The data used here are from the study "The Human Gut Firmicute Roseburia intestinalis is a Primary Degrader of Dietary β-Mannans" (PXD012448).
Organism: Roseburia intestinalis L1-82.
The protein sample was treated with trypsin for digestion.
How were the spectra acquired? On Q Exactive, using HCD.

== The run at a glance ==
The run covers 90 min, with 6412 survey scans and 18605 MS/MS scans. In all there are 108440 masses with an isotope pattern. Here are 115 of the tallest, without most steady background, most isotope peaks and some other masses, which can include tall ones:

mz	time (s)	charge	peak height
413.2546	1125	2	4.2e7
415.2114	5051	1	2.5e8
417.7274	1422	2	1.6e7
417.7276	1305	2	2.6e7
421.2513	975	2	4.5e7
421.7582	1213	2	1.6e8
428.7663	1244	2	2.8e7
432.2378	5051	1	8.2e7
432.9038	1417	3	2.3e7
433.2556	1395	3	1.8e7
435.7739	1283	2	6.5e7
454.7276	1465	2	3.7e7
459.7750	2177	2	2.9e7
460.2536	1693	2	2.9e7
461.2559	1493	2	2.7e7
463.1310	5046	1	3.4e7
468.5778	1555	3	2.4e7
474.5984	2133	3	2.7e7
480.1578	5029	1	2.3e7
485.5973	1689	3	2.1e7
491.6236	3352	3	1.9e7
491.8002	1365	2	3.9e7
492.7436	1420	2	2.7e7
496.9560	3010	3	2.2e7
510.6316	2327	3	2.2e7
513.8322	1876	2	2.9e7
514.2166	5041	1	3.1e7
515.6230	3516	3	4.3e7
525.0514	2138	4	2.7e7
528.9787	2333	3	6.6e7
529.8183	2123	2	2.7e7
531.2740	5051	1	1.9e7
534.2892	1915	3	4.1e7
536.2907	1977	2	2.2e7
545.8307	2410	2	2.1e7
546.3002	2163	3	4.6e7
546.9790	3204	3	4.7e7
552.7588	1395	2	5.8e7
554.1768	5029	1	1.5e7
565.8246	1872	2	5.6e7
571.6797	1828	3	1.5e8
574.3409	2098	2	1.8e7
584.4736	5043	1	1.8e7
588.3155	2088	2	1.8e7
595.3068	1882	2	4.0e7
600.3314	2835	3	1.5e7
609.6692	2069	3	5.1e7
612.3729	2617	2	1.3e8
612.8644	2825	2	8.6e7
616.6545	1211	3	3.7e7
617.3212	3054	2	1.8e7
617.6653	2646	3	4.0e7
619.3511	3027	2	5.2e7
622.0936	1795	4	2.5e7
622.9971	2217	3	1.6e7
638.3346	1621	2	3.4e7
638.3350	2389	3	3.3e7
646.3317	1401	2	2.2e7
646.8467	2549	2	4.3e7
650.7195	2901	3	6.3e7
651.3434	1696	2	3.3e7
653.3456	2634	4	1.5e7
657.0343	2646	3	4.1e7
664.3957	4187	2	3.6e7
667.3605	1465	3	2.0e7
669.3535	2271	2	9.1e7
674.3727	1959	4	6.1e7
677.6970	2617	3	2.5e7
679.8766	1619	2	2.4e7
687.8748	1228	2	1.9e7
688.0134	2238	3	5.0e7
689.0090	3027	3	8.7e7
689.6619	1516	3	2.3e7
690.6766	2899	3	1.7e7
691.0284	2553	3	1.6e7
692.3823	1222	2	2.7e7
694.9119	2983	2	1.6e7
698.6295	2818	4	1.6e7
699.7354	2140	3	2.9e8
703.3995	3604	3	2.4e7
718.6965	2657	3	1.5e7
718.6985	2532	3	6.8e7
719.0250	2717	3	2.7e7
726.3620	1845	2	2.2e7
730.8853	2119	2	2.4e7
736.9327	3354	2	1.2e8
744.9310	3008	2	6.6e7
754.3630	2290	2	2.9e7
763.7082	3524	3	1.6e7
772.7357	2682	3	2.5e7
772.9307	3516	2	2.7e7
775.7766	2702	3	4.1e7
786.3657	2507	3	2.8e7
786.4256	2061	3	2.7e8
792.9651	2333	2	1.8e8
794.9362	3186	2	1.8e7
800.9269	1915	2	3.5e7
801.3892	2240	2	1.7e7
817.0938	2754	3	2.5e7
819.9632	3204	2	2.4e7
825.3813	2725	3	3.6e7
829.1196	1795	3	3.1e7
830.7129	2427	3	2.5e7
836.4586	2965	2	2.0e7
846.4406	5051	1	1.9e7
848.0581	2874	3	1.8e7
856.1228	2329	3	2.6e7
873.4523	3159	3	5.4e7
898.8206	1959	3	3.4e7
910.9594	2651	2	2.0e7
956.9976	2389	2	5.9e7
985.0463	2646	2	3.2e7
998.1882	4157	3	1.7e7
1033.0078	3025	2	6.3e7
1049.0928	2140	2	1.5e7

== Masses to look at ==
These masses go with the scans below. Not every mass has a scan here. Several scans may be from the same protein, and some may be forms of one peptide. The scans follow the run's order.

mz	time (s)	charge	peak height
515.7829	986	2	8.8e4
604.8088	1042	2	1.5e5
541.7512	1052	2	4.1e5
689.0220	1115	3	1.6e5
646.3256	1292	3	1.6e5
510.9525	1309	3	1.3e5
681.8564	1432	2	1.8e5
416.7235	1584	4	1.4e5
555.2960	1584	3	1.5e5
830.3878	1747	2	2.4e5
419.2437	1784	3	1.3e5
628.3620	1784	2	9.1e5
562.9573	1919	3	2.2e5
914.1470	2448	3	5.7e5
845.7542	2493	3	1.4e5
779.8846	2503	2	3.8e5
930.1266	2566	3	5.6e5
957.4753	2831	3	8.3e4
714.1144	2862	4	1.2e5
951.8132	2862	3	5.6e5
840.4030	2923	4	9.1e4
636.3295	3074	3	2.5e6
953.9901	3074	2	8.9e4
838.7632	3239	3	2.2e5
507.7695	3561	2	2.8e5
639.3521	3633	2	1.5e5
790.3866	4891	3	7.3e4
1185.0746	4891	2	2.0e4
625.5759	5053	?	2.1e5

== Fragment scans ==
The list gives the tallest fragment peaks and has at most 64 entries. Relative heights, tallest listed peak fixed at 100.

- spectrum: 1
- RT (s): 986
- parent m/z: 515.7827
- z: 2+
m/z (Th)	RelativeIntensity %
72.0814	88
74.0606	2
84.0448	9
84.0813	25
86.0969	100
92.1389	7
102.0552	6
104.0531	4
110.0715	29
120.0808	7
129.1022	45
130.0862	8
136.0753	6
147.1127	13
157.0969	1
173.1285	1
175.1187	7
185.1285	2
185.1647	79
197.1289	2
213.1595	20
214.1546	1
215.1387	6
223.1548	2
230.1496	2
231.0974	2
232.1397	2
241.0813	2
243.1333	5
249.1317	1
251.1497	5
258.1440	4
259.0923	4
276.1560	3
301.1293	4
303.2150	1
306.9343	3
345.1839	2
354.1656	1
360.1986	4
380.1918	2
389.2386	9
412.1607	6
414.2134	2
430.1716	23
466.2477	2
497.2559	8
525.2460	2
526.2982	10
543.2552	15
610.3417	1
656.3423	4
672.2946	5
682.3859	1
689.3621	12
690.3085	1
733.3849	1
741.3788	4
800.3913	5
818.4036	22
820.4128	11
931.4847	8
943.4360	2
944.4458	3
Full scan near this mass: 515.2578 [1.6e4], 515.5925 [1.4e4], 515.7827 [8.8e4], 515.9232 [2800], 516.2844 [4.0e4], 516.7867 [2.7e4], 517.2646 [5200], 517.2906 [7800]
Sequence: VLEYHIEK
Match probability: 99%
Source protein: Glucose-1-phosphate adenylyltransferase (glgD, C7G8C4)
Ions assigned: 72.0814 imm V; 84.0448 imm E-H2O; 84.0813 imm K-NH3; 86.0969 imm L/I; 102.0552 imm E; 110.0715 imm H; 129.1022 y1-H2O; 130.0862 y1-NH3; 136.0753 imm Y; 147.1127 y1; 185.1647 a2; 213.1595 b2; 215.1387 int LE-CO; 223.1548 int HI-CO; 243.1333 int LE; 251.1497 int HI; 258.1440 y2-H2O; 276.1560 y2; 301.1293 int YH; 345.1839 y5^2; 380.1918 int HIE; 389.2386 y3; 412.1607 int EYH-H2O; 414.2134 int YHI; 430.1716 int EYH; 466.2477 y7^2; 526.2982 y4; 543.2552 int LEYH; 689.3621 y5; 800.3913 y6-H2O; 818.4036 y6; 931.4847 y7
Probable co-eluting peptide: TKEELSDMIHQGR [z=3] - 175.1187 y1; 230.1496 b2; 232.1397 y2; 360.1986 y3; 497.2559 y4; 610.3417 y5; 741.3788 y6; 943.4360 y8

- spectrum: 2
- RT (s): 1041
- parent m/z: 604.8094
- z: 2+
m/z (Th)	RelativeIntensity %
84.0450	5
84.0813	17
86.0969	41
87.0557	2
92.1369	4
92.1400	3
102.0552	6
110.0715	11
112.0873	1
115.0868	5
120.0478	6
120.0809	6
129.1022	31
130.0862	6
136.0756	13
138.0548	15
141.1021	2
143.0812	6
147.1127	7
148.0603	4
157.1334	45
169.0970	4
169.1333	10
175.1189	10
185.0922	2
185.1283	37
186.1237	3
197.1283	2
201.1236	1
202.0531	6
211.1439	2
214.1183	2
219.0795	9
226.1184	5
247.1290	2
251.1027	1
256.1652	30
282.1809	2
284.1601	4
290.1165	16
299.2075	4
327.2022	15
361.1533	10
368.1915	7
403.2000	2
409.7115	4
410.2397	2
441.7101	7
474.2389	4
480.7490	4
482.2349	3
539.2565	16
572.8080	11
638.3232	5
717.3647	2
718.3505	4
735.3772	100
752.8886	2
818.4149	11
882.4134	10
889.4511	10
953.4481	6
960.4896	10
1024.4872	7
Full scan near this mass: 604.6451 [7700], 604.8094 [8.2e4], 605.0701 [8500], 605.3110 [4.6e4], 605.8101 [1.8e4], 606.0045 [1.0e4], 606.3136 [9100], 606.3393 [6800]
Sequence: AIAAM(+15.99)PVGGSYR
Match probability: 99%
Source protein: Glucose-1-phosphate adenylyltransferase (glgD, C7G8C4)
Ions assigned: 86.0969 imm L/I; 112.0873 imm R-NH3; 115.0868 int AA-CO; 136.0756 imm Y; 143.0812 int AA; 157.1334 a2; 169.1333 int PV-CO; 175.1189 y1; 185.1283 b2; 197.1283 int PV; 214.1183 int VGG; 219.0795 int AM(+15.99); 251.1027 int SY; 256.1652 b3; 290.1165 int AAM(+15.99); 299.2075 a4; 327.2022 b4; 368.1915 y7^2; 403.2000 int IAAM(+15.99); 409.7115 y8-CH4SO^2; 410.2397 b5-CH4SO; 441.7101 y8^2; 474.2389 b5; 482.2349 y4; 539.2565 y5; 572.8080 prec-CH4SO^2; 638.3232 y6; 717.3647 y7-H2O; 718.3505 y7-NH3; 735.3772 y7; 818.4149 y8-CH4SO; 882.4134 y8; 889.4511 y9-CH4SO; 953.4481 y9; 960.4896 y10-CH4SO; 1024.4872 y10

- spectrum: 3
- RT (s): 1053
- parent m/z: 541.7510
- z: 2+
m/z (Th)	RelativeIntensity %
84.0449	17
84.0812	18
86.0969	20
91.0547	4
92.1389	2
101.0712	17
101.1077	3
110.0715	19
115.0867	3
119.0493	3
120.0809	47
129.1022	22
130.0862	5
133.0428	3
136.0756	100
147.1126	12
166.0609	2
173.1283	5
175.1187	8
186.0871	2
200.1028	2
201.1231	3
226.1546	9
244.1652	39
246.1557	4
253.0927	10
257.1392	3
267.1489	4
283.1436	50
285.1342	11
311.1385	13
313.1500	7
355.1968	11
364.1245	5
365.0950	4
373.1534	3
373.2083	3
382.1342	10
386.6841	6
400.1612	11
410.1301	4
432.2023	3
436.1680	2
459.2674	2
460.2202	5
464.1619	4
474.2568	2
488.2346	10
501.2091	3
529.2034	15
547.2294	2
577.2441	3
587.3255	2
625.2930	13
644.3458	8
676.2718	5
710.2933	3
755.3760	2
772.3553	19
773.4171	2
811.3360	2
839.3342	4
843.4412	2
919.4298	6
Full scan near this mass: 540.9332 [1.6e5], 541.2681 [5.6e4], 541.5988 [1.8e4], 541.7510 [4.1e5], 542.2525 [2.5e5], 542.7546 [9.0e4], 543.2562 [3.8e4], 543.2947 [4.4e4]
Sequence: YFFHDEPK
Match probability: 99%
Source protein: Glucose-1-phosphate adenylyltransferase (glgD, C7G8C4)
Ions assigned: 84.0449 imm E-H2O; 84.0812 imm K-NH3; 101.1077 imm K; 110.0715 imm H; 120.0809 imm F; 129.1022 y1-H2O; 130.0862 y1-NH3; 136.0756 imm Y; 147.1126 y1; 226.1546 y2-H2O; 244.1652 y2; 253.0927 int HD; 257.1392 int FH-CO; 283.1436 a2; 285.1342 int FH; 311.1385 b2; 313.1500 y5^2; 355.1968 y3-H2O; 364.1245 int HDE-H2O; 373.2083 y3; 382.1342 int HDE; 386.6841 y6^2; 400.1612 int FHD; 432.2023 int FFH; 460.2202 y7^2; 488.2346 y4; 529.2034 int FHDE; 547.2294 int FFHD; 625.2930 y5; 710.2933 b5; 772.3553 y6; 811.3360 a6; 839.3342 b6; 919.4298 y7
Probable co-eluting peptide: M(+15.99)GC(+57.02)VIQAAQGQNVAR [z=3] - 175.1187 y1; 246.1557 y2; 365.0950 b3; 459.2674 y4; 464.1619 b4; 577.2441 b5; 587.3255 y5; 644.3458 y6; 843.4412 y8

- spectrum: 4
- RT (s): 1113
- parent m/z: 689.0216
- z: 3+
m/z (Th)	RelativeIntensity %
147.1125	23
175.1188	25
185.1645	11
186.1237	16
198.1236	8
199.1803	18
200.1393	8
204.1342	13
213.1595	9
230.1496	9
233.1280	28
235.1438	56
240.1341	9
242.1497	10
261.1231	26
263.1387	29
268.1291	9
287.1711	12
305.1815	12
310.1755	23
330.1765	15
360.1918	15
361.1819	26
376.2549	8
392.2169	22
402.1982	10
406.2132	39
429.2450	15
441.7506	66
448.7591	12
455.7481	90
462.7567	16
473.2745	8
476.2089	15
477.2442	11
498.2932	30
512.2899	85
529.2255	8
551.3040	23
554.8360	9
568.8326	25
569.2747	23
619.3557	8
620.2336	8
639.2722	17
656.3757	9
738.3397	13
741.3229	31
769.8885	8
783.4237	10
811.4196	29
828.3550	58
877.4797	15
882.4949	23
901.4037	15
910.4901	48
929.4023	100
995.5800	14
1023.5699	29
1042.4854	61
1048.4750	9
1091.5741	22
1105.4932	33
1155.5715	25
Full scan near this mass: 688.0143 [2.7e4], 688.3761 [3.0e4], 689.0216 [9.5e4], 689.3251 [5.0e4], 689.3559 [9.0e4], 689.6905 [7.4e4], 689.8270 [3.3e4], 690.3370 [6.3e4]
Sequence: KRHEPYVIITSGDC(+57.02)VYK
Match probability: 99%
Source protein: Glucose-1-phosphate adenylyltransferase (glgD, C7G8C4)
Ions assigned: 147.1125 y1; 185.1645 int VI-CO; 213.1595 int VI; 233.1280 int PY-CO; 235.1438 int YV-CO; 261.1231 int PY; 263.1387 int YV; 310.1755 y2; 360.1918 int PYV; 392.2169 y3-NH3; 406.2132 b6^2; 455.7481 b7^2; 473.2745 int PYVI; 512.2899 b8^2; 551.3040 b4; 568.8326 b9^2; 569.2747 y4; 619.3557 b10^2; 741.3229 y6; 783.4237 a6; 811.4196 b6; 828.3550 y7; 882.4949 a7; 910.4901 b7; 929.4023 y8; 995.5800 a8; 1023.5699 b8; 1042.4854 y9; 1155.5715 y10

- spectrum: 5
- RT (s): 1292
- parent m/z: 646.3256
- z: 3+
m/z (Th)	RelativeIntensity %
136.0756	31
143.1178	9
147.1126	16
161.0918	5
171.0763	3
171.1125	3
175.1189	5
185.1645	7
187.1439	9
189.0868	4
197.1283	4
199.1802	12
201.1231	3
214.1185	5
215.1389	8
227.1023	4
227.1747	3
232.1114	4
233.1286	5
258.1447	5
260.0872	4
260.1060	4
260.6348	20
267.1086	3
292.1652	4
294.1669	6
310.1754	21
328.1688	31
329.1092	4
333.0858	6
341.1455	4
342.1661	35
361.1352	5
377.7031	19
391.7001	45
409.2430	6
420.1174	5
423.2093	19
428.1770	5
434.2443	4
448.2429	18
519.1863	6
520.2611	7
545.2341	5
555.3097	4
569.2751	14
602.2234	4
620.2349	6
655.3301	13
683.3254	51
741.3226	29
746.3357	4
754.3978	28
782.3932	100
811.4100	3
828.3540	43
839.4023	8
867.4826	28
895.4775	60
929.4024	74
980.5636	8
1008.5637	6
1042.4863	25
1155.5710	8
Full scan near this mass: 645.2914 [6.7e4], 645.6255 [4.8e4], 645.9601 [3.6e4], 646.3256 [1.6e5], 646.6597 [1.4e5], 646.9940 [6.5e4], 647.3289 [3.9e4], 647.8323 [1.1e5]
Relative to scan 4, this peptide measures about 128.09 Da lighter. Recurring here: that scan's y1, y2, y4, y6, y7, y8, y9 and y10. Moved by the same mass, divided by the ion's charge: that scan's b4 to 423.2093 (b3 here), b6 to 683.3254 (b5 here), b6^2 to 342.1661 (b5^2 here), b7 to 782.3932 (b6 here), b7^2 to 391.7001 (b6^2 here).
Sequence: RHEPYVIITSGDC(+57.02)VYK
Match probability: 99%
Source protein: Glucose-1-phosphate adenylyltransferase (glgD, C7G8C4)
Ions assigned: 136.0756 imm Y; 147.1126 y1; 161.0918 int TS-CO; 171.0763 int TS-H2O; 187.1439 int IT-CO; 189.0868 int TS; 197.1283 int IT-H2O; 199.1802 int II-CO; 215.1389 int IT; 227.1023 int EP; 227.1747 int II; 232.1114 int C(+57.02)V-CO; 260.0872 int SGD; 260.1060 int C(+57.02)V; 260.6348 b4^2; 267.1086 int HE; 292.1652 y2-H2O; 294.1669 b2; 310.1754 y2; 333.0858 int GDC(+57.02); 342.1661 b5^2; 361.1352 int TSGD; 391.7001 b6^2; 409.2430 y3; 420.1174 int SGDC(+57.02); 423.2093 b3; 448.2429 b7^2; 520.2611 b4; 555.3097 b9^2; 569.2751 y4; 655.3301 a5; 683.3254 b5; 741.3226 y6; 754.3978 a6; 782.3932 b6; 828.3540 y7; 867.4826 a7; 895.4775 b7; 929.4024 y8; 980.5636 a8; 1008.5637 b8; 1042.4863 y9; 1155.5710 y10

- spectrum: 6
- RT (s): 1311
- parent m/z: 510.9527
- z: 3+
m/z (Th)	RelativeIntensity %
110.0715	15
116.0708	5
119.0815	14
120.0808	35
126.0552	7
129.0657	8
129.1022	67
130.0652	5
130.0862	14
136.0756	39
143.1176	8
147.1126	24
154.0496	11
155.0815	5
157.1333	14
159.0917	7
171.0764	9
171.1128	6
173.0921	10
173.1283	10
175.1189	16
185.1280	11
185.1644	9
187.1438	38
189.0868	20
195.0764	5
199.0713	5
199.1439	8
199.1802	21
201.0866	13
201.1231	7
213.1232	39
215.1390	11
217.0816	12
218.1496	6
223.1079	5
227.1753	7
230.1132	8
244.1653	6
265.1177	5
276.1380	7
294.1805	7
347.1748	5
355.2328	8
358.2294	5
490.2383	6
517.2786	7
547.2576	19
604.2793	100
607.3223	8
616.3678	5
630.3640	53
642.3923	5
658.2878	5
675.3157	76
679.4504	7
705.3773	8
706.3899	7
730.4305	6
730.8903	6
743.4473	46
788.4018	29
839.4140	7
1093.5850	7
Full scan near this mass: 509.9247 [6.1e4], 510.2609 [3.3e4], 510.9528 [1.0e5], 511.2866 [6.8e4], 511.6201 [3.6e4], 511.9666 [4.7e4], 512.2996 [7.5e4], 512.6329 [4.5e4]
Sequence: M(+15.99)KAIGIILAGGNNSR
Match probability: 99%
Source protein: Glucose-1-phosphate adenylyltransferase (glgD, C7G8C4)
Ions assigned: 175.1189 y1; 276.1380 b2; 347.1748 b3; 355.2328 int AIGI; 490.2383 y4; 517.2786 b5; 547.2576 y5; 604.2793 y6; 630.3640 b6; 658.2878 y7-NH3; 675.3157 y7; 679.4504 b7-CH4SO; 743.4473 b7; 788.4018 y8

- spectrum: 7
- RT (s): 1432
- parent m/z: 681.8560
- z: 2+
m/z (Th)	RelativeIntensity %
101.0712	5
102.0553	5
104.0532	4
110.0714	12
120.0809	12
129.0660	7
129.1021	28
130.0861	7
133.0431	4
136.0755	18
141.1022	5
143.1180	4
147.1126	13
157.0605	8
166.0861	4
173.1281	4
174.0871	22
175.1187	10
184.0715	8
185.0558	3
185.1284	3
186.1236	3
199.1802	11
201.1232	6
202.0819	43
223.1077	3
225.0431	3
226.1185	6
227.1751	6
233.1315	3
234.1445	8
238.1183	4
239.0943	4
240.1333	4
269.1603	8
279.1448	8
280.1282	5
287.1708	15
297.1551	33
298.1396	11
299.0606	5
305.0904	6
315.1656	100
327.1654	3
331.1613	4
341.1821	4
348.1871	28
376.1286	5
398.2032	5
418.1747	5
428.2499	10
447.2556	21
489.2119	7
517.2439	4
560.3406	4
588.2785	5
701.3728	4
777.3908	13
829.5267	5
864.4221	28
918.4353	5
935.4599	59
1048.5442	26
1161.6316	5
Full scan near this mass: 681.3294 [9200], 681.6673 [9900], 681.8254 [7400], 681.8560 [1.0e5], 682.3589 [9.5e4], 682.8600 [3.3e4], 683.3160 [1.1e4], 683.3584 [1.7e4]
Sequence: NSLIASGC(+57.02)IVNSK
Match probability: 99%
Source protein: Glucose-1-phosphate adenylyltransferase (glgD, C7G8C4)
Ions assigned: 129.1021 y1-H2O; 130.0861 y1-NH3; 133.0431 imm C(cam); 147.1126 y1; 173.1281 int SL-CO; 174.0871 a2; 184.0715 b2-H2O; 185.0558 b2-NH3; 185.1284 int IA; 199.1802 int LI-CO; 201.1232 int SL; 202.0819 b2; 227.1751 int LI; 234.1445 y2; 287.1708 a3; 297.1551 b3-H2O; 298.1396 b3-NH3; 305.0904 int SGC(+57.02); 315.1656 b3; 331.1613 y3-NH3; 348.1871 y3; 376.1286 int ASGC(+57.02); 418.1747 int SGC(+57.02)I; 428.2499 b4; 447.2556 y4; 560.3406 y5; 777.3908 y7; 864.4221 y8; 918.4353 y9-NH3; 935.4599 y9; 1048.5442 y10; 1161.6316 y11

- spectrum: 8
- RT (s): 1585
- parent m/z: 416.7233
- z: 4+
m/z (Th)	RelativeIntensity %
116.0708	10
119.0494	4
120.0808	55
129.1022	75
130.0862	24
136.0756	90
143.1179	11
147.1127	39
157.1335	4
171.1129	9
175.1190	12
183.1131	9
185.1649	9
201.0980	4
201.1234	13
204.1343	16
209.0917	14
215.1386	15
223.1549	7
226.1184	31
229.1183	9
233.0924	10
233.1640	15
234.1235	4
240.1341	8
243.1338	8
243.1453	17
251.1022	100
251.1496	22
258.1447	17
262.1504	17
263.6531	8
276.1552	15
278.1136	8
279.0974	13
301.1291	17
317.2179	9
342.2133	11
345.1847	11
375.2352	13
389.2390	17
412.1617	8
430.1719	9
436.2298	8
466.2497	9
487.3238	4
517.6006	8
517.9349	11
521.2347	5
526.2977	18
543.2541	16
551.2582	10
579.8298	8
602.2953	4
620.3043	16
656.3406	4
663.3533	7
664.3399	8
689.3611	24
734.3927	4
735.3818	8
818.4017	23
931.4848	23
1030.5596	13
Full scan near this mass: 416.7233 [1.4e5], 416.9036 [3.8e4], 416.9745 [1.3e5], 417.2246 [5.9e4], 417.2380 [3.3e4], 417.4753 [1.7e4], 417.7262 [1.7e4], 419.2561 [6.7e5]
Against scan 1, this peptide measures about 633.31 Da heavier. Recurring here: that scan's y2, y3, y4, y5, y5^2, y6, y7 and y7^2.
Sequence: IDYNKVLEYHIEK
Match probability: 99%
Source protein: Glucose-1-phosphate adenylyltransferase (glgD, C7G8C4)
Ions assigned: 129.1022 y1-H2O; 130.0862 y1-NH3; 136.0756 imm Y; 147.1127 y1; 201.1234 a2; 229.1183 b2; 258.1447 y2-H2O; 263.6531 y4^2; 276.1552 y2; 342.2133 int NKV; 345.1847 y5^2; 389.2390 y3; 412.1617 int EYH-H2O; 430.1719 int EYH; 466.2497 y7^2; 517.6006 y12^3; 517.9349 y12^3+i; 521.2347 int DYNK; 526.2977 y4; 543.2541 int LEYH; 579.8298 y9^2; 689.3611 y5; 818.4017 y6; 931.4848 y7; 1030.5596 y8

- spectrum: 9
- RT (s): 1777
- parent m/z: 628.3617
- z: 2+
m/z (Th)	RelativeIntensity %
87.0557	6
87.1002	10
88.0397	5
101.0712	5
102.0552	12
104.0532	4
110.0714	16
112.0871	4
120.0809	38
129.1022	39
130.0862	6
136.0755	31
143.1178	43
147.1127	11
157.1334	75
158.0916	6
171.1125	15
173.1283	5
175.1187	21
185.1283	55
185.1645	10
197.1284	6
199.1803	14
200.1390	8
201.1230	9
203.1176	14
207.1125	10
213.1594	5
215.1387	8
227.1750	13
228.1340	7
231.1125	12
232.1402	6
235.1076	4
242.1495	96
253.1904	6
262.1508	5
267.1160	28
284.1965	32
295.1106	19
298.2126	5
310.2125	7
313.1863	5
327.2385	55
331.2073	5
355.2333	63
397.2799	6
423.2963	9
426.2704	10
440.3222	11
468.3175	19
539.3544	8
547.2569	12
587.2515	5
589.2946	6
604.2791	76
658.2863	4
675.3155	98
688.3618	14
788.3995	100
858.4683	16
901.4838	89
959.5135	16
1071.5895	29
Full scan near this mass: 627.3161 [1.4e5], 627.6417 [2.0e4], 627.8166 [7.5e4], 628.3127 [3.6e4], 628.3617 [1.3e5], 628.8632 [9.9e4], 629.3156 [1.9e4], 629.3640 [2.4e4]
Compared with scan 6, this peptide measures about 275.13 Da lighter. Recurring here: that scan's y1, y5, y6, y7 and y8. Shifted by that mass: scan 6's b5 to 242.1495 (b3 here), b6 to 355.2333 (b4 here), b7 to 468.3175 (b5 here).
Sequence: AIGIILAGGNNSR
Match probability: 99%
Source protein: Glucose-1-phosphate adenylyltransferase (glgD, C7G8C4)
Ions assigned: 87.0557 imm N; 112.0871 imm R-NH3; 143.1178 int IG-CO; 157.1334 a2; 158.0916 y1-NH3; 171.1125 int IG; 175.1187 y1; 185.1283 b2; 199.1803 int II-CO; 227.1750 int II; 242.1495 b3; 262.1508 y2; 284.1965 int IGI; 298.2126 int ILA; 327.2385 a4; 355.2333 b4; 397.2799 int IGII; 440.3222 a5; 468.3175 b5; 547.2569 y5; 587.2515 y6-NH3; 604.2791 y6; 658.2863 y7-NH3; 675.3155 y7; 788.3995 y8; 901.4838 y9; 1071.5895 y11

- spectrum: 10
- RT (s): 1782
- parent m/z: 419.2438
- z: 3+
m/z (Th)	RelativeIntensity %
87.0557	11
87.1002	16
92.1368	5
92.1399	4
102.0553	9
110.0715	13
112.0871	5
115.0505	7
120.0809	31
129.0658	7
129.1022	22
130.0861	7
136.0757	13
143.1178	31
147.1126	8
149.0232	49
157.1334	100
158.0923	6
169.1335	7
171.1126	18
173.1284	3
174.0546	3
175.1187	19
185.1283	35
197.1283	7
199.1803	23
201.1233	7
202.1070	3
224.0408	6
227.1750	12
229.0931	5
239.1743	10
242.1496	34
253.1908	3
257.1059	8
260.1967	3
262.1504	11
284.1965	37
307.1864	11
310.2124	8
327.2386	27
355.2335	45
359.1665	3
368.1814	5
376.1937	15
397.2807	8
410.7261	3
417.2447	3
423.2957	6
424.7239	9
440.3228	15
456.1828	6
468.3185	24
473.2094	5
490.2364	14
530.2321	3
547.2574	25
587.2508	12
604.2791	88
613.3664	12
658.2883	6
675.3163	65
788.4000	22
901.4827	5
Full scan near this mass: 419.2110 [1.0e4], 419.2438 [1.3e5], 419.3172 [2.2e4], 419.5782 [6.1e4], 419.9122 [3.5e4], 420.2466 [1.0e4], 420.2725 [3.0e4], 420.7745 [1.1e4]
The same neutral mass as scan 9, at another charge and at about the same time. Recurring here: that scan's b5, y1, y2, y5, y6, y7, y8 and y9.
Sequence: AIGIILAGGNNSR
Match probability: 99%
Source protein: Glucose-1-phosphate adenylyltransferase (glgD, C7G8C4)
Ions assigned: 87.0557 imm N; 112.0871 imm R-NH3; 115.0505 int GG; 129.0658 int AG; 143.1178 int IG-CO; 157.1334 a2; 158.0923 y1-NH3; 171.1126 int IG; 175.1187 y1; 185.1283 b2; 199.1803 int II-CO; 227.1750 int II; 229.0931 int NN; 242.1496 b3; 262.1504 y2; 284.1965 int IGI; 327.2386 a4; 355.2335 b4; 359.1665 y3-NH3; 376.1937 y3; 397.2807 int IGII; 440.3228 a5; 468.3185 b5; 473.2094 y4-NH3; 490.2364 y4; 530.2321 y5-NH3; 547.2574 y5; 587.2508 y6-NH3; 604.2791 y6; 658.2883 y7-NH3; 675.3163 y7; 788.4000 y8; 901.4827 y9

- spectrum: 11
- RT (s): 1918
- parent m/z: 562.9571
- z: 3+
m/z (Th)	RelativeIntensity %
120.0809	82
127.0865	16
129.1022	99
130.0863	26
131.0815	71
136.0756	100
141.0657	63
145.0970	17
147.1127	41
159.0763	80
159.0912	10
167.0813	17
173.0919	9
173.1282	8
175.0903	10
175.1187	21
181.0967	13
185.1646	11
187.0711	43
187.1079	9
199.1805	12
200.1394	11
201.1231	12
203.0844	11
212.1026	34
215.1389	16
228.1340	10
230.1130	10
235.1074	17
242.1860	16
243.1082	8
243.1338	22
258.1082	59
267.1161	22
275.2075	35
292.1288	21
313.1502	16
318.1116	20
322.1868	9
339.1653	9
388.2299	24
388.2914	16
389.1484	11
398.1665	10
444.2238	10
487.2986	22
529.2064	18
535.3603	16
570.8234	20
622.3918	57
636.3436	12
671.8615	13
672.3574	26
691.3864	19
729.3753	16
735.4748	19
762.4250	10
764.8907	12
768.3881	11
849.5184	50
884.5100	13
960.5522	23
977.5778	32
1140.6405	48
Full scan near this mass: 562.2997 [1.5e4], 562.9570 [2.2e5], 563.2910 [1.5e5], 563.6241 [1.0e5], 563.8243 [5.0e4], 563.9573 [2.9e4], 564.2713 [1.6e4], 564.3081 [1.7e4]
Sequence: GTADAMYQNISFLKK
Match probability: 99%
Source protein: Glucose-1-phosphate adenylyltransferase (glgD, C7G8C4)
Ions assigned: 120.0809 imm F; 129.1022 y1-H2O; 130.0863 y1-NH3; 131.0815 a2; 136.0756 imm Y; 141.0657 b2-H2O; 145.0970 int TA-CO; 147.1127 y1; 159.0763 b2; 173.0919 int TA; 173.1282 int IS-CO; 175.0903 int AM-CO; 187.0711 int AD; 200.1394 int NI-CO; 201.1231 int IS; 203.0844 int AM; 212.1026 b3-H2O; 228.1340 int NI; 230.1130 b3; 235.1074 int SF; 242.1860 int LK; 243.1082 int QN; 258.1082 int ADA; 275.2075 y2; 292.1288 int YQ; 318.1116 int DAM; 388.2914 y3; 389.1484 int ADAM; 398.1665 b5-H2O; 529.2064 b6-H2O; 535.3603 y4; 570.8234 y9^2; 622.3918 y5; 636.3436 y10^2; 671.8615 y11^2; 729.3753 y12^2; 735.4748 y6; 764.8907 y13^2; 849.5184 y7; 960.5522 y8-NH3; 977.5778 y8; 1140.6405 y9

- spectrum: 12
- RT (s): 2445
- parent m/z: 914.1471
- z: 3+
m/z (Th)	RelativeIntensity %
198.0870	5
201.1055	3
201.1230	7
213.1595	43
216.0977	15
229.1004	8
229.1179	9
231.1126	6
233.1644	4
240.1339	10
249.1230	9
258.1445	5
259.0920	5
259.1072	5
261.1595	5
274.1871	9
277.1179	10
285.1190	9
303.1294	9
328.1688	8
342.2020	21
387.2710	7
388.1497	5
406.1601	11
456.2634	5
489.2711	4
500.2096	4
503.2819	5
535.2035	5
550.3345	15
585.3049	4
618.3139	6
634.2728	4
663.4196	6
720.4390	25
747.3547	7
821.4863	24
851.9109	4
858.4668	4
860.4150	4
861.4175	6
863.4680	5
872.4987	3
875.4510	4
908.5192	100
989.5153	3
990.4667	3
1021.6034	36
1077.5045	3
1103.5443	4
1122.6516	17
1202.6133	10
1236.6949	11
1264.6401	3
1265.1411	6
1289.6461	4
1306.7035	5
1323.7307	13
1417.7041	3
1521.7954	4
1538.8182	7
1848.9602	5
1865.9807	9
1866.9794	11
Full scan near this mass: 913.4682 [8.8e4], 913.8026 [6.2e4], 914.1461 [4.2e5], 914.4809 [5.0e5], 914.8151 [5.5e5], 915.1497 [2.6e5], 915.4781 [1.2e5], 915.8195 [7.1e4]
Sequence: IVEFEEKPMVSQSNTISTGIYIVR
Match probability: 99%
Source protein: Glucose-1-phosphate adenylyltransferase (glgD, C7G8C4)
Ions assigned: 198.0870 int SQ-H2O; 201.1055 int PM-CO; 201.1230 int IS; 213.1595 b2; 216.0977 int SQ; 229.1004 int PM; 229.1179 int VE; 240.1339 int EK-H2O; 249.1230 int EF-CO; 258.1445 int EK; 259.0920 int EE; 259.1072 int EF-H2O; 274.1871 y2; 277.1179 int EF; 285.1190 int SQS-H2O; 303.1294 int SQS; 328.1688 int PMV; 342.2020 b3; 387.2710 y3; 388.1497 int EFE-H2O; 406.1601 int EFE; 456.2634 int KPMV; 489.2711 b4; 535.2035 int EFEE; 550.3345 y4; 618.3139 b5; 663.4196 y5; 720.4390 y6; 747.3547 b6; 821.4863 y7; 851.9109 b15-NH3^2; 860.4150 b15^2; 875.4510 b7; 908.5192 y8; 1021.6034 y9; 1103.5443 b9; 1122.6516 y10; 1202.6133 b10; 1236.6949 y11; 1264.6401 y22^2; 1265.1411 y22^2+i; 1289.6461 b11; 1306.7035 y12-NH3; 1323.7307 y12; 1417.7041 b12; 1521.7954 y14-NH3; 1538.8182 y14; 1848.9602 y17-NH3; 1865.9807 y17; 1866.9794 y17+i

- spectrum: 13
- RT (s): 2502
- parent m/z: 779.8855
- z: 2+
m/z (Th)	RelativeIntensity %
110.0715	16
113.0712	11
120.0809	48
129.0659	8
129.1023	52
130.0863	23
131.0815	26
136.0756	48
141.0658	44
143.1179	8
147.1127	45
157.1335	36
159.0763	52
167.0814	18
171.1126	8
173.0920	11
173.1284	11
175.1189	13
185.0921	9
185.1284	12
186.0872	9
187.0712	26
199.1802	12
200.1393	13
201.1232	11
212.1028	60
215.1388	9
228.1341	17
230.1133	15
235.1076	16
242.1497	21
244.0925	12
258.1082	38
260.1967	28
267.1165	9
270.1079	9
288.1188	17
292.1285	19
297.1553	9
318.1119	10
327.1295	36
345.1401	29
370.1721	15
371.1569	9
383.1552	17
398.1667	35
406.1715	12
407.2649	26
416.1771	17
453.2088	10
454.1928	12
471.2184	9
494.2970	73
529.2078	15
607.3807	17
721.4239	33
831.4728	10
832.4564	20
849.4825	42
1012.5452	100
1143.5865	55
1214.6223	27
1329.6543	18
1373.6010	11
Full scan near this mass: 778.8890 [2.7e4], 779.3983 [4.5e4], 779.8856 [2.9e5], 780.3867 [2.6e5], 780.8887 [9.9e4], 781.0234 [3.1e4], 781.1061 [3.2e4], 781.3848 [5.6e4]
Against scan 11, the neutral mass is about 128.09 Da lighter. Shared peaks include scan 11's b2, b3 and y1. Moved by the same mass: that scan's y3 to 260.1967 (y2 here), y4 to 407.2649 (y3 here), y5 to 494.2970 (y4 here), y6 to 607.3807 (y5 here), y7 to 721.4239 (y6 here).
Sequence: GTADAMYQNISFLK
Match probability: 99%
Source protein: Glucose-1-phosphate adenylyltransferase (glgD, C7G8C4)
Ions assigned: 120.0809 imm F; 129.1023 y1-H2O; 130.0863 y1-NH3; 131.0815 a2; 136.0756 imm Y; 141.0658 b2-H2O; 147.1127 y1; 159.0763 b2; 173.0920 int TA; 173.1284 int IS-CO; 187.0712 int AD; 200.1393 int NI-CO; 201.1232 int IS; 212.1028 b3-H2O; 228.1341 int NI; 230.1133 b3; 235.1076 int SF; 258.1082 int ADA; 260.1967 y2; 270.1079 int TAD-H2O; 288.1188 int TAD; 292.1285 int YQ; 318.1119 int DAM; 327.1295 b4-H2O; 345.1401 b4; 398.1667 b5-H2O; 406.1715 int YQN; 407.2649 y3; 416.1771 b5; 494.2970 y4; 529.2078 b6-H2O; 607.3807 y5; 721.4239 y6; 831.4728 y7-H2O; 832.4564 y7-NH3; 849.4825 y7; 1012.5452 y8; 1143.5865 y9; 1214.6223 y10; 1329.6543 y11

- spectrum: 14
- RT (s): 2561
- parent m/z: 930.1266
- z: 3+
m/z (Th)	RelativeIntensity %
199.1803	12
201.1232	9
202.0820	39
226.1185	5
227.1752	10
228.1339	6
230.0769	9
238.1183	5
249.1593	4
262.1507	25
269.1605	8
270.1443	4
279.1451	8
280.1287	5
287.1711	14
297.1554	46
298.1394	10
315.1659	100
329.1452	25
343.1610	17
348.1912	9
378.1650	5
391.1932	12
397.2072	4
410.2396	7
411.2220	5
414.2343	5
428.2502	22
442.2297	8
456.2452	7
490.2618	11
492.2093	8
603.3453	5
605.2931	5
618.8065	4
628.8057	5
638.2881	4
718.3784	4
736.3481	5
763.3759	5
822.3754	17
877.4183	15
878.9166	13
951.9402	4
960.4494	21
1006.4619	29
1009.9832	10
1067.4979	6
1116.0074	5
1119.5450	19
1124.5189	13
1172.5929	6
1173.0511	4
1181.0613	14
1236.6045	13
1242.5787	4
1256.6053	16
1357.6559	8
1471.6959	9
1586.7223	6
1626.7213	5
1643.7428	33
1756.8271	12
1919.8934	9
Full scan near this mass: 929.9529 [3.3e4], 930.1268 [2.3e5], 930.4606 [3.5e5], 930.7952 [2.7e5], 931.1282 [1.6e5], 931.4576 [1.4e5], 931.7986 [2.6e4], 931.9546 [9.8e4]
Sequence: NSIILNDVYIGDNTHIENC(+57.02)IVESR
Match probability: 99%
Source protein: Glucose-1-phosphate adenylyltransferase (glgD, C7G8C4)
Ions assigned: 199.1803 int II-CO; 201.1232 int SI; 202.0820 b2; 227.1752 int II; 228.1339 int LN; 230.0769 int ND; 262.1507 y2; 287.1711 a3; 297.1554 b3-H2O; 298.1394 b3-NH3; 315.1659 b3; 329.1452 int NDV; 343.1610 int LND; 378.1650 int DVY; 391.1932 y3; 410.2396 b4-H2O; 411.2220 b4-NH3; 428.2502 b4; 442.2297 int LNDV; 456.2452 int ILND; 490.2618 y4; 492.2093 int NDVY; 603.3453 y5; 628.8057 y10^2; 736.3481 y12^2; 763.3759 y6; 822.3754 y14^2; 877.4183 y7; 878.9166 y15^2; 951.9402 y16-NH3^2; 960.4494 y16^2; 1006.4619 y8; 1009.9832 y17^2; 1067.4979 y18^2; 1116.0074 y19-NH3^2; 1119.5450 y9; 1124.5189 y19^2; 1181.0613 y20^2; 1256.6053 y10; 1357.6559 y11; 1471.6959 y12; 1586.7223 y13; 1626.7213 y14-NH3; 1643.7428 y14; 1756.8271 y15; 1919.8934 y16

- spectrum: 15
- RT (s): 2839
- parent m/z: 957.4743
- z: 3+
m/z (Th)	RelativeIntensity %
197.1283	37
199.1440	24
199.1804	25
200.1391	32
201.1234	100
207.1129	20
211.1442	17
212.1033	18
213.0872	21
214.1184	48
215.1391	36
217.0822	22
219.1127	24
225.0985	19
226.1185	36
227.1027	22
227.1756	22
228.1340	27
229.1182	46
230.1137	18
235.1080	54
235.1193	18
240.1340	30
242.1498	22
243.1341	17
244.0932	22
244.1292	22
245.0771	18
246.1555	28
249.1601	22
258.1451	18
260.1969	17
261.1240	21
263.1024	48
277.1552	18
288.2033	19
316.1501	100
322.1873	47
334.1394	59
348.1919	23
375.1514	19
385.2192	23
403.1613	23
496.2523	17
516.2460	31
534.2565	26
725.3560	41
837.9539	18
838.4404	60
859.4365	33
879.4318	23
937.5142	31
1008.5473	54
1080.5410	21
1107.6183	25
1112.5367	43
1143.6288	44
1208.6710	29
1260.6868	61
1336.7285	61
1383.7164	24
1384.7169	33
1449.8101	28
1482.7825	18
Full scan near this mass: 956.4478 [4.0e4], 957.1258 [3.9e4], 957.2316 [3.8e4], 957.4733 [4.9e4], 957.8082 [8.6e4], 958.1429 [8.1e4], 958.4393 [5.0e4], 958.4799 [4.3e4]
Sequence: SIDFALSN(+0.98)M(+15.99)SNSHIQTVAVLTQYSAR
Match probability: 45%
Not ruled out: SIDFALSNM(+15.99)SN(+0.98)SHIQTVAVLTQYSAR 45%
Source protein: Glucose-1-phosphate adenylyltransferase (glgD, C7G8C4)
Ions assigned (first sequence): 201.1234 b2; 246.1555 y2; 316.1501 b3; 334.1394 int DFA; 496.2523 y4; 516.2460 b5-H2O; 534.2565 b5; 725.3560 y6; 838.4404 y7; 937.5142 y8; 1008.5473 y9; 1080.5410 y20-CH4SO^2; 1107.6183 y10; 1112.5367 y20^2; 1208.6710 y11; 1336.7285 y12; 1449.8101 y13

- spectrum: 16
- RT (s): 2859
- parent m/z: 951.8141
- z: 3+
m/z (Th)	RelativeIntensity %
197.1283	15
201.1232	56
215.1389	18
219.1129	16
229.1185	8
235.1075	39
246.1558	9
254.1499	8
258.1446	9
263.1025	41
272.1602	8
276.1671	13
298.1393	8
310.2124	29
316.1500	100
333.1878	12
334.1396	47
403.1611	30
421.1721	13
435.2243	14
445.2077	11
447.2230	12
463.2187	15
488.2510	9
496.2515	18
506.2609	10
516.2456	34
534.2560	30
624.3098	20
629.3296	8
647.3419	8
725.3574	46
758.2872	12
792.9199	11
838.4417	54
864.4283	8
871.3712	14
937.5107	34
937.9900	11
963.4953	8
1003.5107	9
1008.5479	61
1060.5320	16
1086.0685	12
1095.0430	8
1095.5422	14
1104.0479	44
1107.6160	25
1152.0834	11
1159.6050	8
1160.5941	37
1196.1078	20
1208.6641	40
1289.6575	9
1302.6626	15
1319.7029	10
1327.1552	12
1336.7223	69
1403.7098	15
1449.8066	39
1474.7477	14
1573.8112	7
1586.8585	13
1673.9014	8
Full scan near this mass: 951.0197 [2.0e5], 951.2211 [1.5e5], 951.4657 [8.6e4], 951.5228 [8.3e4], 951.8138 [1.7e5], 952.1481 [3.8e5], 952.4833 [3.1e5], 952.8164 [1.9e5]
Sequence: SIDFALSNMSNSHIQTVAVLTQYSAR
Match probability: 99%
Source protein: Glucose-1-phosphate adenylyltransferase (glgD, C7G8C4)
Ions assigned: 197.1283 int LT-H2O; 201.1232 b2; 215.1389 int LT; 219.1129 int FA; 229.1185 int ID; 235.1075 int DF-CO; 246.1558 y2; 254.1499 int ALS-H2O; 263.1025 int DF; 272.1602 int ALS; 298.1393 b3-H2O; 316.1500 b3; 333.1878 y3; 334.1396 int DFA; 435.2243 a4; 445.2077 b4-H2O; 447.2230 int IDFA; 463.2187 b4; 496.2515 y4; 506.2609 a5; 516.2456 b5-H2O; 534.2560 b5; 624.3098 y5; 629.3296 b6-H2O; 647.3419 b6; 725.3574 y6; 838.4417 y7; 937.5107 y8; 937.9900 y17^2; 1003.5107 y18^2; 1008.5479 y9; 1060.5320 y19^2; 1095.0430 y20-H2O^2; 1095.5422 y20-NH3^2; 1104.0479 y20^2; 1107.6160 y10; 1152.0834 y21-NH3^2; 1160.5941 y21^2; 1196.1078 y22^2; 1208.6641 y11; 1319.7029 y12-NH3; 1327.1552 y24^2; 1336.7223 y12; 1449.8066 y13; 1586.8585 y14; 1673.9014 y15

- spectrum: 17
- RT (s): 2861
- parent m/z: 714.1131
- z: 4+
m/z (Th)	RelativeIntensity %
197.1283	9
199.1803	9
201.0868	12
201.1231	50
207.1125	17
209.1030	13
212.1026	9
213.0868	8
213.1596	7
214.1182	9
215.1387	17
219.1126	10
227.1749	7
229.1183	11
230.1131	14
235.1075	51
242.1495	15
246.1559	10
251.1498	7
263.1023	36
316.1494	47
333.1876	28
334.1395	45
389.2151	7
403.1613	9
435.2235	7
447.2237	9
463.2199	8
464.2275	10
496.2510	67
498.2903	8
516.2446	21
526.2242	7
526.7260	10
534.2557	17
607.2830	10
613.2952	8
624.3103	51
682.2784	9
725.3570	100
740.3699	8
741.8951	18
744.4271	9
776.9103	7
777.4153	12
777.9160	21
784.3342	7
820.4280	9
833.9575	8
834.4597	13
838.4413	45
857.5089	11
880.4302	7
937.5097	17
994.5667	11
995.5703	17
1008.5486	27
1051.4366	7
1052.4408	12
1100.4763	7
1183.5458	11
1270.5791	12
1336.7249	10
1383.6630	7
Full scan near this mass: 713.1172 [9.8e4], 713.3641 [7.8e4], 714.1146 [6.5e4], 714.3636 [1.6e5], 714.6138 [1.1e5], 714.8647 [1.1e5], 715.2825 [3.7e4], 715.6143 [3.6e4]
The same neutral mass as scan 16, at another charge and at about the same time. Shared peaks include scan 16's y3, y4, y5, y6, y7, y8, y9 and y12.
Sequence: SIDFALSNMSNSHIQTVAVLTQYSAR
Match probability: 99%
Source protein: Glucose-1-phosphate adenylyltransferase (glgD, C7G8C4)
Ions assigned: 197.1283 int LT-H2O; 201.1231 b2; 212.1026 int QT-H2O; 213.1596 int VL; 215.1387 int LT; 219.1126 int FA; 229.1183 int ID; 230.1131 int QT; 235.1075 int DF-CO; 242.1495 int IQ; 246.1559 y2; 251.1498 int HI; 263.1023 int DF; 316.1494 b3; 333.1876 y3; 334.1395 int DFA; 435.2235 a4; 447.2237 int IDFA; 463.2199 b4; 496.2510 y4; 516.2446 b5-H2O; 534.2557 b5; 607.2830 y5-NH3; 624.3103 y5; 725.3570 y6; 820.4280 y7-H2O; 838.4413 y7; 937.5097 y8; 1008.5486 y9; 1336.7249 y12
Probable co-eluting peptide: AHTDQETGQTIIAGMGELHLEIIVDR [z=4] - 209.1030 b2; 389.2151 y3; 682.2784 b6; 744.4271 y6; 857.5089 y7; 994.5667 y8

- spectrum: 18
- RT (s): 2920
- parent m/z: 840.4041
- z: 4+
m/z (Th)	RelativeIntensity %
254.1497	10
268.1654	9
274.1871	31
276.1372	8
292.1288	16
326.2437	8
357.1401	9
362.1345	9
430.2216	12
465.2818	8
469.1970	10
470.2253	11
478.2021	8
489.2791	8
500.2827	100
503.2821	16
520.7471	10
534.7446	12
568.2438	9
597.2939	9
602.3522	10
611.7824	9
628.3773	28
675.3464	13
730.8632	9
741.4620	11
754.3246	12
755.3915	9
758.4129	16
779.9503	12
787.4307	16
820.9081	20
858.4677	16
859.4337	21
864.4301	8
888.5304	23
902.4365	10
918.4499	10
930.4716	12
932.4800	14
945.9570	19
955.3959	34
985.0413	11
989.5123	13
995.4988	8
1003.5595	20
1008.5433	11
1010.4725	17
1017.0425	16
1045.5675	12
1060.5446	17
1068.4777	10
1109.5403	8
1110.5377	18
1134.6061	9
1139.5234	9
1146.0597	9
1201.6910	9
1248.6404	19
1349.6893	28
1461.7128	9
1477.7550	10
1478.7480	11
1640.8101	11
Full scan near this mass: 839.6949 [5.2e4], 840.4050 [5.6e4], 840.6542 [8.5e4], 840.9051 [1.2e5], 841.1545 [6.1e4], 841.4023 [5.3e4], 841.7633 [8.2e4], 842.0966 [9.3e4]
Sequence: M(+15.99)KEYWSNIATVESYYQTNMDFLKPEVR
Match probability: 99%
Source protein: Glucose-1-phosphate adenylyltransferase (glgD, C7G8C4)
Ions assigned: 274.1871 y2; 276.1372 b2; 292.1288 int YQ; 469.1970 b7-H2O^2; 478.2021 b7^2; 500.2827 y4; 534.7446 b8^2; 568.2438 b4; 611.7824 b10-H2O^2; 628.3773 y5; 675.3464 y11^2; 730.8632 y12-NH3^2; 741.4620 y6; 754.3246 b5; 820.9081 y13^2; 888.5304 y7; 902.4365 y14^2; 945.9570 y15^2; 955.3959 b7; 1003.5595 y8; 1010.4725 y16^2; 1068.4777 b8; 1110.5377 y18^2; 1134.6061 y9; 1139.5234 b9; 1146.0597 y19^2; 1248.6404 y10; 1349.6893 y11; 1477.7550 y12; 1478.7480 y12+i; 1640.8101 y13

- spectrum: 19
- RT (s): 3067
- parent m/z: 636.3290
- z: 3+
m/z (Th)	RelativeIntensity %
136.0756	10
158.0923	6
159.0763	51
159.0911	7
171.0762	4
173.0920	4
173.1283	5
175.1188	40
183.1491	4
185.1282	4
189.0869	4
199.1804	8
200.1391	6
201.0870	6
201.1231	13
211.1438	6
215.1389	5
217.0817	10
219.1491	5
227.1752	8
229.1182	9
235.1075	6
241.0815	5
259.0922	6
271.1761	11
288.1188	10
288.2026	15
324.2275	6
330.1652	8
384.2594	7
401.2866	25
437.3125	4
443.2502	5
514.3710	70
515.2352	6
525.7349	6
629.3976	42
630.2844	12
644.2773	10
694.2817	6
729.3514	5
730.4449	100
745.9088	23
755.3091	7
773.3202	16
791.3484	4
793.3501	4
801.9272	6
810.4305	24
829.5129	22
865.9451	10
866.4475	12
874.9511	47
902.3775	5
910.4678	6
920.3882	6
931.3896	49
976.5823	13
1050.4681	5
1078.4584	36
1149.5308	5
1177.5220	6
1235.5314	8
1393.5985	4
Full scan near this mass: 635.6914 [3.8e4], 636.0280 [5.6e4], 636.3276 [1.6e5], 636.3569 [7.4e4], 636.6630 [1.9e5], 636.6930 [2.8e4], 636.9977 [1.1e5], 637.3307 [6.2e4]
Sequence: SAEEGRWDFVTDILIR
Match probability: 99%
Source protein: Glucose-1-phosphate adenylyltransferase (glgD, C7G8C4)
Ions assigned: 158.0923 y1-NH3; 159.0763 b2; 159.0911 imm W; 173.0920 int AE-CO; 173.1283 int VT-CO; 175.1188 y1; 189.0869 int TD-CO; 199.1804 int IL-CO; 201.0870 int AE; 201.1231 int VT; 217.0817 int TD; 227.1752 int IL; 229.1182 int DI; 241.0815 int EE-H2O; 259.0922 int EE; 271.1761 y2-NH3; 288.1188 b3; 288.2026 y2; 330.1652 int TDI; 384.2594 y3-NH3; 401.2866 y3; 443.2502 int TDIL; 514.3710 y4; 515.2352 int GRWD; 629.3976 y5; 630.2844 b6; 730.4449 y6; 745.9088 y12^2; 810.4305 y13^2; 829.5129 y7; 865.9451 y14-H2O^2; 866.4475 y14-H2O^2+i; 874.9511 y14^2; 910.4678 y15^2; 931.3896 b8; 976.5823 y8; 1050.4681 a9; 1078.4584 b9; 1149.5308 a10; 1177.5220 b10; 1393.5985 b12

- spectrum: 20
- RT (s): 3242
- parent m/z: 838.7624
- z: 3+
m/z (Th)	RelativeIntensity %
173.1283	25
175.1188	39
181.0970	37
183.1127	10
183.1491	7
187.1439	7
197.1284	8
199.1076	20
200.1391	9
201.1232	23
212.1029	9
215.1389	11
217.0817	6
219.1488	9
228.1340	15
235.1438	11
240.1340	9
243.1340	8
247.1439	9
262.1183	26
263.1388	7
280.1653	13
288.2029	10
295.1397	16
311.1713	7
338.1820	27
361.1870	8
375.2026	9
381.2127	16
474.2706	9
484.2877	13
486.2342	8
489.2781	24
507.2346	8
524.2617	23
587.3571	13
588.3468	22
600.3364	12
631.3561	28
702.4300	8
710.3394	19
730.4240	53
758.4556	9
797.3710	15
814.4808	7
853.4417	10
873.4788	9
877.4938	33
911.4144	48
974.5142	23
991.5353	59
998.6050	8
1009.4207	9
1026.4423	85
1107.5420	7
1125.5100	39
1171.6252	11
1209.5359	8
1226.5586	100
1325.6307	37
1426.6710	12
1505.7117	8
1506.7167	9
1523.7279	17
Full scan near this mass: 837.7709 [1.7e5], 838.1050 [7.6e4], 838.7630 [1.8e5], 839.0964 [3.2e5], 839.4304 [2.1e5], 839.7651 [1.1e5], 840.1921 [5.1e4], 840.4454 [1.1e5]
Sequence: KQGGLFVFNPTVTVDNSWWYR
Match probability: 99%
Source protein: Glucose-1-phosphate adenylyltransferase (glgD, C7G8C4)
Ions assigned: 173.1283 int TV-CO; 175.1188 y1; 181.0970 int PT-H2O; 183.1127 int TV-H2O; 199.1076 int PT; 201.1232 int TV; 212.1029 int NP; 219.1488 int FV-CO; 228.1340 int GGL; 240.1340 b2-NH3; 247.1439 int FV; 262.1183 int FN; 338.1820 y2; 361.1870 int VFN; 375.2026 int GGLF; 484.2877 b5; 507.2346 y3-NH3; 524.2617 y3; 631.3561 b6; 702.4300 a7; 710.3394 y4; 730.4240 b7; 797.3710 y5; 877.4938 b8; 911.4144 y6; 974.5142 b9-NH3; 991.5353 b9; 1009.4207 y7-NH3; 1026.4423 y7; 1125.5100 y8; 1171.6252 b11-H2O; 1209.5359 y9-NH3; 1226.5586 y9; 1325.6307 y10; 1426.6710 y11; 1505.7117 y12-H2O; 1506.7167 y12-H2O+i; 1523.7279 y12

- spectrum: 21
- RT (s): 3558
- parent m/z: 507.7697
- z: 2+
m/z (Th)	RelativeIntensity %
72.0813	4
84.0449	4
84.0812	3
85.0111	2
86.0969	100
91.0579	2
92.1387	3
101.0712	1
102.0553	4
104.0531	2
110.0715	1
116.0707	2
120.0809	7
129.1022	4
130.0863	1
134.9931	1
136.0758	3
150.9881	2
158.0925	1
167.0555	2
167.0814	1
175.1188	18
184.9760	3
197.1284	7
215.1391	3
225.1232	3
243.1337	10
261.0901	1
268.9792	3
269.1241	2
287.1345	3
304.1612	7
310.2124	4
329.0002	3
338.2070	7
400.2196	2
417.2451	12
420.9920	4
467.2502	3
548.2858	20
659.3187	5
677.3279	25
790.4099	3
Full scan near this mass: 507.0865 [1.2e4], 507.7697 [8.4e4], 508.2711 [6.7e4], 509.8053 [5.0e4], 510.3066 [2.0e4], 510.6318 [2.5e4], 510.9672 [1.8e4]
Sequence: (-17.03)-QLIEMLER
Match probability: 99%
Source protein: Glucose-1-phosphate adenylyltransferase (glgD, C7G8C4)
Ions assigned: 84.0449 a1; 86.0969 imm L/I; 101.0712 imm Q; 102.0553 imm E; 104.0531 imm M; 158.0925 y1-NH3; 175.1188 y1; 197.1284 a2; 215.1391 int IE-CO; 225.1232 b2; 243.1337 int IE; 261.0901 int EM; 287.1345 y2-NH3; 304.1612 y2; 310.2124 a3; 338.2070 b3; 400.2196 y3-NH3; 417.2451 y3; 467.2502 b4; 548.2858 y4; 659.3187 y5-H2O; 677.3279 y5; 790.4099 y6

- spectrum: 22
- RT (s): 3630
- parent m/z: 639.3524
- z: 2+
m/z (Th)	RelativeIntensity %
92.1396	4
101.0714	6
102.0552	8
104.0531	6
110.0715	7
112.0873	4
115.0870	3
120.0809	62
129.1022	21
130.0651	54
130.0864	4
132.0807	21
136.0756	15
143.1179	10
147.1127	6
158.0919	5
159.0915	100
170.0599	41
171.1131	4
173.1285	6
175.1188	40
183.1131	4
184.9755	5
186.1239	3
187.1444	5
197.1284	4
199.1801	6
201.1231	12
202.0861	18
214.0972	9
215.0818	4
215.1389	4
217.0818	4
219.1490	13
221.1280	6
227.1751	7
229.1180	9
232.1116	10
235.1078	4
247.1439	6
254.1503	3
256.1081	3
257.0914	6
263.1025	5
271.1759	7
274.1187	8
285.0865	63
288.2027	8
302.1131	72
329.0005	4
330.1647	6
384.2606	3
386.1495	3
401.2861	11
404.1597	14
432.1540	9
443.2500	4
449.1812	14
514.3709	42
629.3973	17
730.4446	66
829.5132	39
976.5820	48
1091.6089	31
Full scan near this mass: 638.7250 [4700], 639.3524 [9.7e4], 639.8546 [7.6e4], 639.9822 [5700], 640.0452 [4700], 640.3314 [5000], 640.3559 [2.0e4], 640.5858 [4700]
Relative to scan 19, this peptide measures about 629.27 Da lighter. Recurring here: that scan's y1, y2, y3, y4, y5, y6, y7 and y8. Moved by the same mass: scan 19's b8 to 302.1131 (b2 here), b9 to 449.1812 (b3 here).
Sequence: WDFVTDILIR
Match probability: 99%
Source protein: Glucose-1-phosphate adenylyltransferase (glgD, C7G8C4)
Ions assigned: 112.0873 imm R-NH3; 120.0809 imm F; 158.0919 y1-NH3; 159.0915 imm W; 173.1285 int VT-CO; 175.1188 y1; 183.1131 int VT-H2O; 199.1801 int IL-CO; 201.1231 int VT; 217.0818 int TD; 219.1490 int FV-CO; 227.1751 int IL; 229.1180 int DI; 235.1078 int DF-CO; 247.1439 int FV; 263.1025 int DF; 271.1759 y2-NH3; 274.1187 a2; 288.2027 y2; 302.1131 b2; 330.1647 int TDI; 384.2606 y3-NH3; 401.2861 y3; 443.2500 int TDIL; 449.1812 b3; 514.3709 y4; 629.3973 y5; 730.4446 y6; 829.5132 y7; 976.5820 y8; 1091.6089 y9

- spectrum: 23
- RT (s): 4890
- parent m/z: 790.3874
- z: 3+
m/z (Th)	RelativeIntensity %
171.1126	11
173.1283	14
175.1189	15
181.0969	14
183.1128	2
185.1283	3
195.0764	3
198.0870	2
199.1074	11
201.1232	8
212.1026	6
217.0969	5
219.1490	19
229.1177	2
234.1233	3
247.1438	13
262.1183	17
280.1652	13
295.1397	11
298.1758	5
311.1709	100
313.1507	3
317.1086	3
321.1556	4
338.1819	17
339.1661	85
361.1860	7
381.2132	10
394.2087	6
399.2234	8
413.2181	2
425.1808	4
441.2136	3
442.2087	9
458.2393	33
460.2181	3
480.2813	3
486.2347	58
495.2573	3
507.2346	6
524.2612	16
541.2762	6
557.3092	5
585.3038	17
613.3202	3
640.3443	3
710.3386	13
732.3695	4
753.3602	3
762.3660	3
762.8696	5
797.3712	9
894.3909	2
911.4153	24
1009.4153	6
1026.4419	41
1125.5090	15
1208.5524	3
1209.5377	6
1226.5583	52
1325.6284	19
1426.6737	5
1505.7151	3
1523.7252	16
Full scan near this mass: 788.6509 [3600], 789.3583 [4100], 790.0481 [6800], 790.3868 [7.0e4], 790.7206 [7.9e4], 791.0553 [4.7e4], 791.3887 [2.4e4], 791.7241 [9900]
Against scan 20, this peptide measures about 145.12 Da lighter. The peaks in common include scan 20's y5, y6, y7, y8, y9, y10, y11 and y12. Shifted by that mass: scan 20's b5 to 339.1661 (b4 here), b6 to 486.2347 (b5 here), b7 to 585.3038 (b6 here), b8 to 732.3695 (b7 here).
Sequence: (-17.03)-QGGLFVFNPTVTVDNSWWYR
Match probability: 99%
Source protein: Glucose-1-phosphate adenylyltransferase (glgD, C7G8C4)
Ions assigned: 171.1126 int GL; 173.1283 int TV-CO; 175.1189 y1; 181.0969 int PT-H2O; 183.1128 int TV-H2O; 198.0870 a3; 199.1074 int PT; 201.1232 int TV; 212.1026 int NP; 219.1490 int FV-CO; 234.1233 int FN-CO; 247.1438 int FV; 262.1183 int FN; 280.1652 int PTV-H2O; 295.1397 int NPT-H2O; 298.1758 int PTV; 311.1709 a4; 313.1507 int NPT; 317.1086 int DNS; 321.1556 b4-H2O; 338.1819 y2; 339.1661 b4; 361.1860 int VFN; 399.2234 int PTVT; 458.2393 a5; 460.2181 int FNPT; 486.2347 b5; 507.2346 y3-NH3; 524.2612 y3; 557.3092 a6; 585.3038 b6; 613.3202 int PTVTVD; 710.3386 y4; 732.3695 b7; 753.3602 y12-H2O^2; 762.3660 y12^2; 762.8696 y12^2+i; 797.3712 y5; 894.3909 y6-NH3; 911.4153 y6; 1009.4153 y7-NH3; 1026.4419 y7; 1125.5090 y8; 1208.5524 y9-H2O; 1209.5377 y9-NH3; 1226.5583 y9; 1325.6284 y10; 1426.6737 y11; 1505.7151 y12-H2O; 1523.7252 y12

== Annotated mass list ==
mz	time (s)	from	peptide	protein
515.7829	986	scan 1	VLEYHIEK	glgD
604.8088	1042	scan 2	AIAAM(+15.99)PVGGSYR	glgD
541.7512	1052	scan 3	YFFHDEPK	glgD
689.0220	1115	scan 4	KRHEPYVIITSGDC(+57.02)VYK	glgD
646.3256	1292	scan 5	RHEPYVIITSGDC(+57.02)VYK	glgD
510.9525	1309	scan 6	M(+15.99)KAIGIILAGGNNSR	glgD
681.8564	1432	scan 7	NSLIASGC(+57.02)IVNSK	glgD
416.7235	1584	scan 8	IDYNKVLEYHIEK	glgD
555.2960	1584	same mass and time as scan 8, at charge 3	IDYNKVLEYHIEK	glgD
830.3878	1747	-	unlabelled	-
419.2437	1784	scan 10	AIGIILAGGNNSR	glgD
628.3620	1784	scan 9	AIGIILAGGNNSR	glgD
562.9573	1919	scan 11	GTADAMYQNISFLKK	glgD
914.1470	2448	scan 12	IVEFEEKPMVSQSNTISTGIYIVR	glgD
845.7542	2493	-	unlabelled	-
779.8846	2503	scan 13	GTADAMYQNISFLK	glgD
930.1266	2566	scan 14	NSIILNDVYIGDNTHIENC(+57.02)IVESR	glgD
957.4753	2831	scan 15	SIDFALSN(+0.98)M(+15.99)SNSHIQTVAVLTQYSAR (site uncertain)	glgD
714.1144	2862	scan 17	SIDFALSNMSNSHIQTVAVLTQYSAR	glgD
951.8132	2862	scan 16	SIDFALSNMSNSHIQTVAVLTQYSAR	glgD
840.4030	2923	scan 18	M(+15.99)KEYWSNIATVESYYQTNMDFLKPEVR	glgD
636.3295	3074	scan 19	SAEEGRWDFVTDILIR	glgD
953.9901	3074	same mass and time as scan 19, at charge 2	SAEEGRWDFVTDILIR	glgD
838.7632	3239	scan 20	KQGGLFVFNPTVTVDNSWWYR	glgD
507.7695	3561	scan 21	(-17.03)-QLIEMLER	glgD
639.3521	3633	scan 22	WDFVTDILIR	glgD
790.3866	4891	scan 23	(-17.03)-QGGLFVFNPTVTVDNSWWYR	glgD
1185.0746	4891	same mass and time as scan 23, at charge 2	(-17.03)-QGGLFVFNPTVTVDNSWWYR	glgD
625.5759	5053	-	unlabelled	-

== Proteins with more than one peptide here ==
- Scans 1, 2, 3, 4, 5, 6, 7, 8, 9, 10, 11, 12, 13, 14, 15, 16, 17, 18, 19, 20, 21, 22 and 23: 20 peptides of Glucose-1-phosphate adenylyltransferase (glgD, C7G8C4). These scans cover residues 1-15, 24-61, 78-142, 173-196, 199-222, 234-260, 262-269, 290-302 and 322-345 of its 372 residues.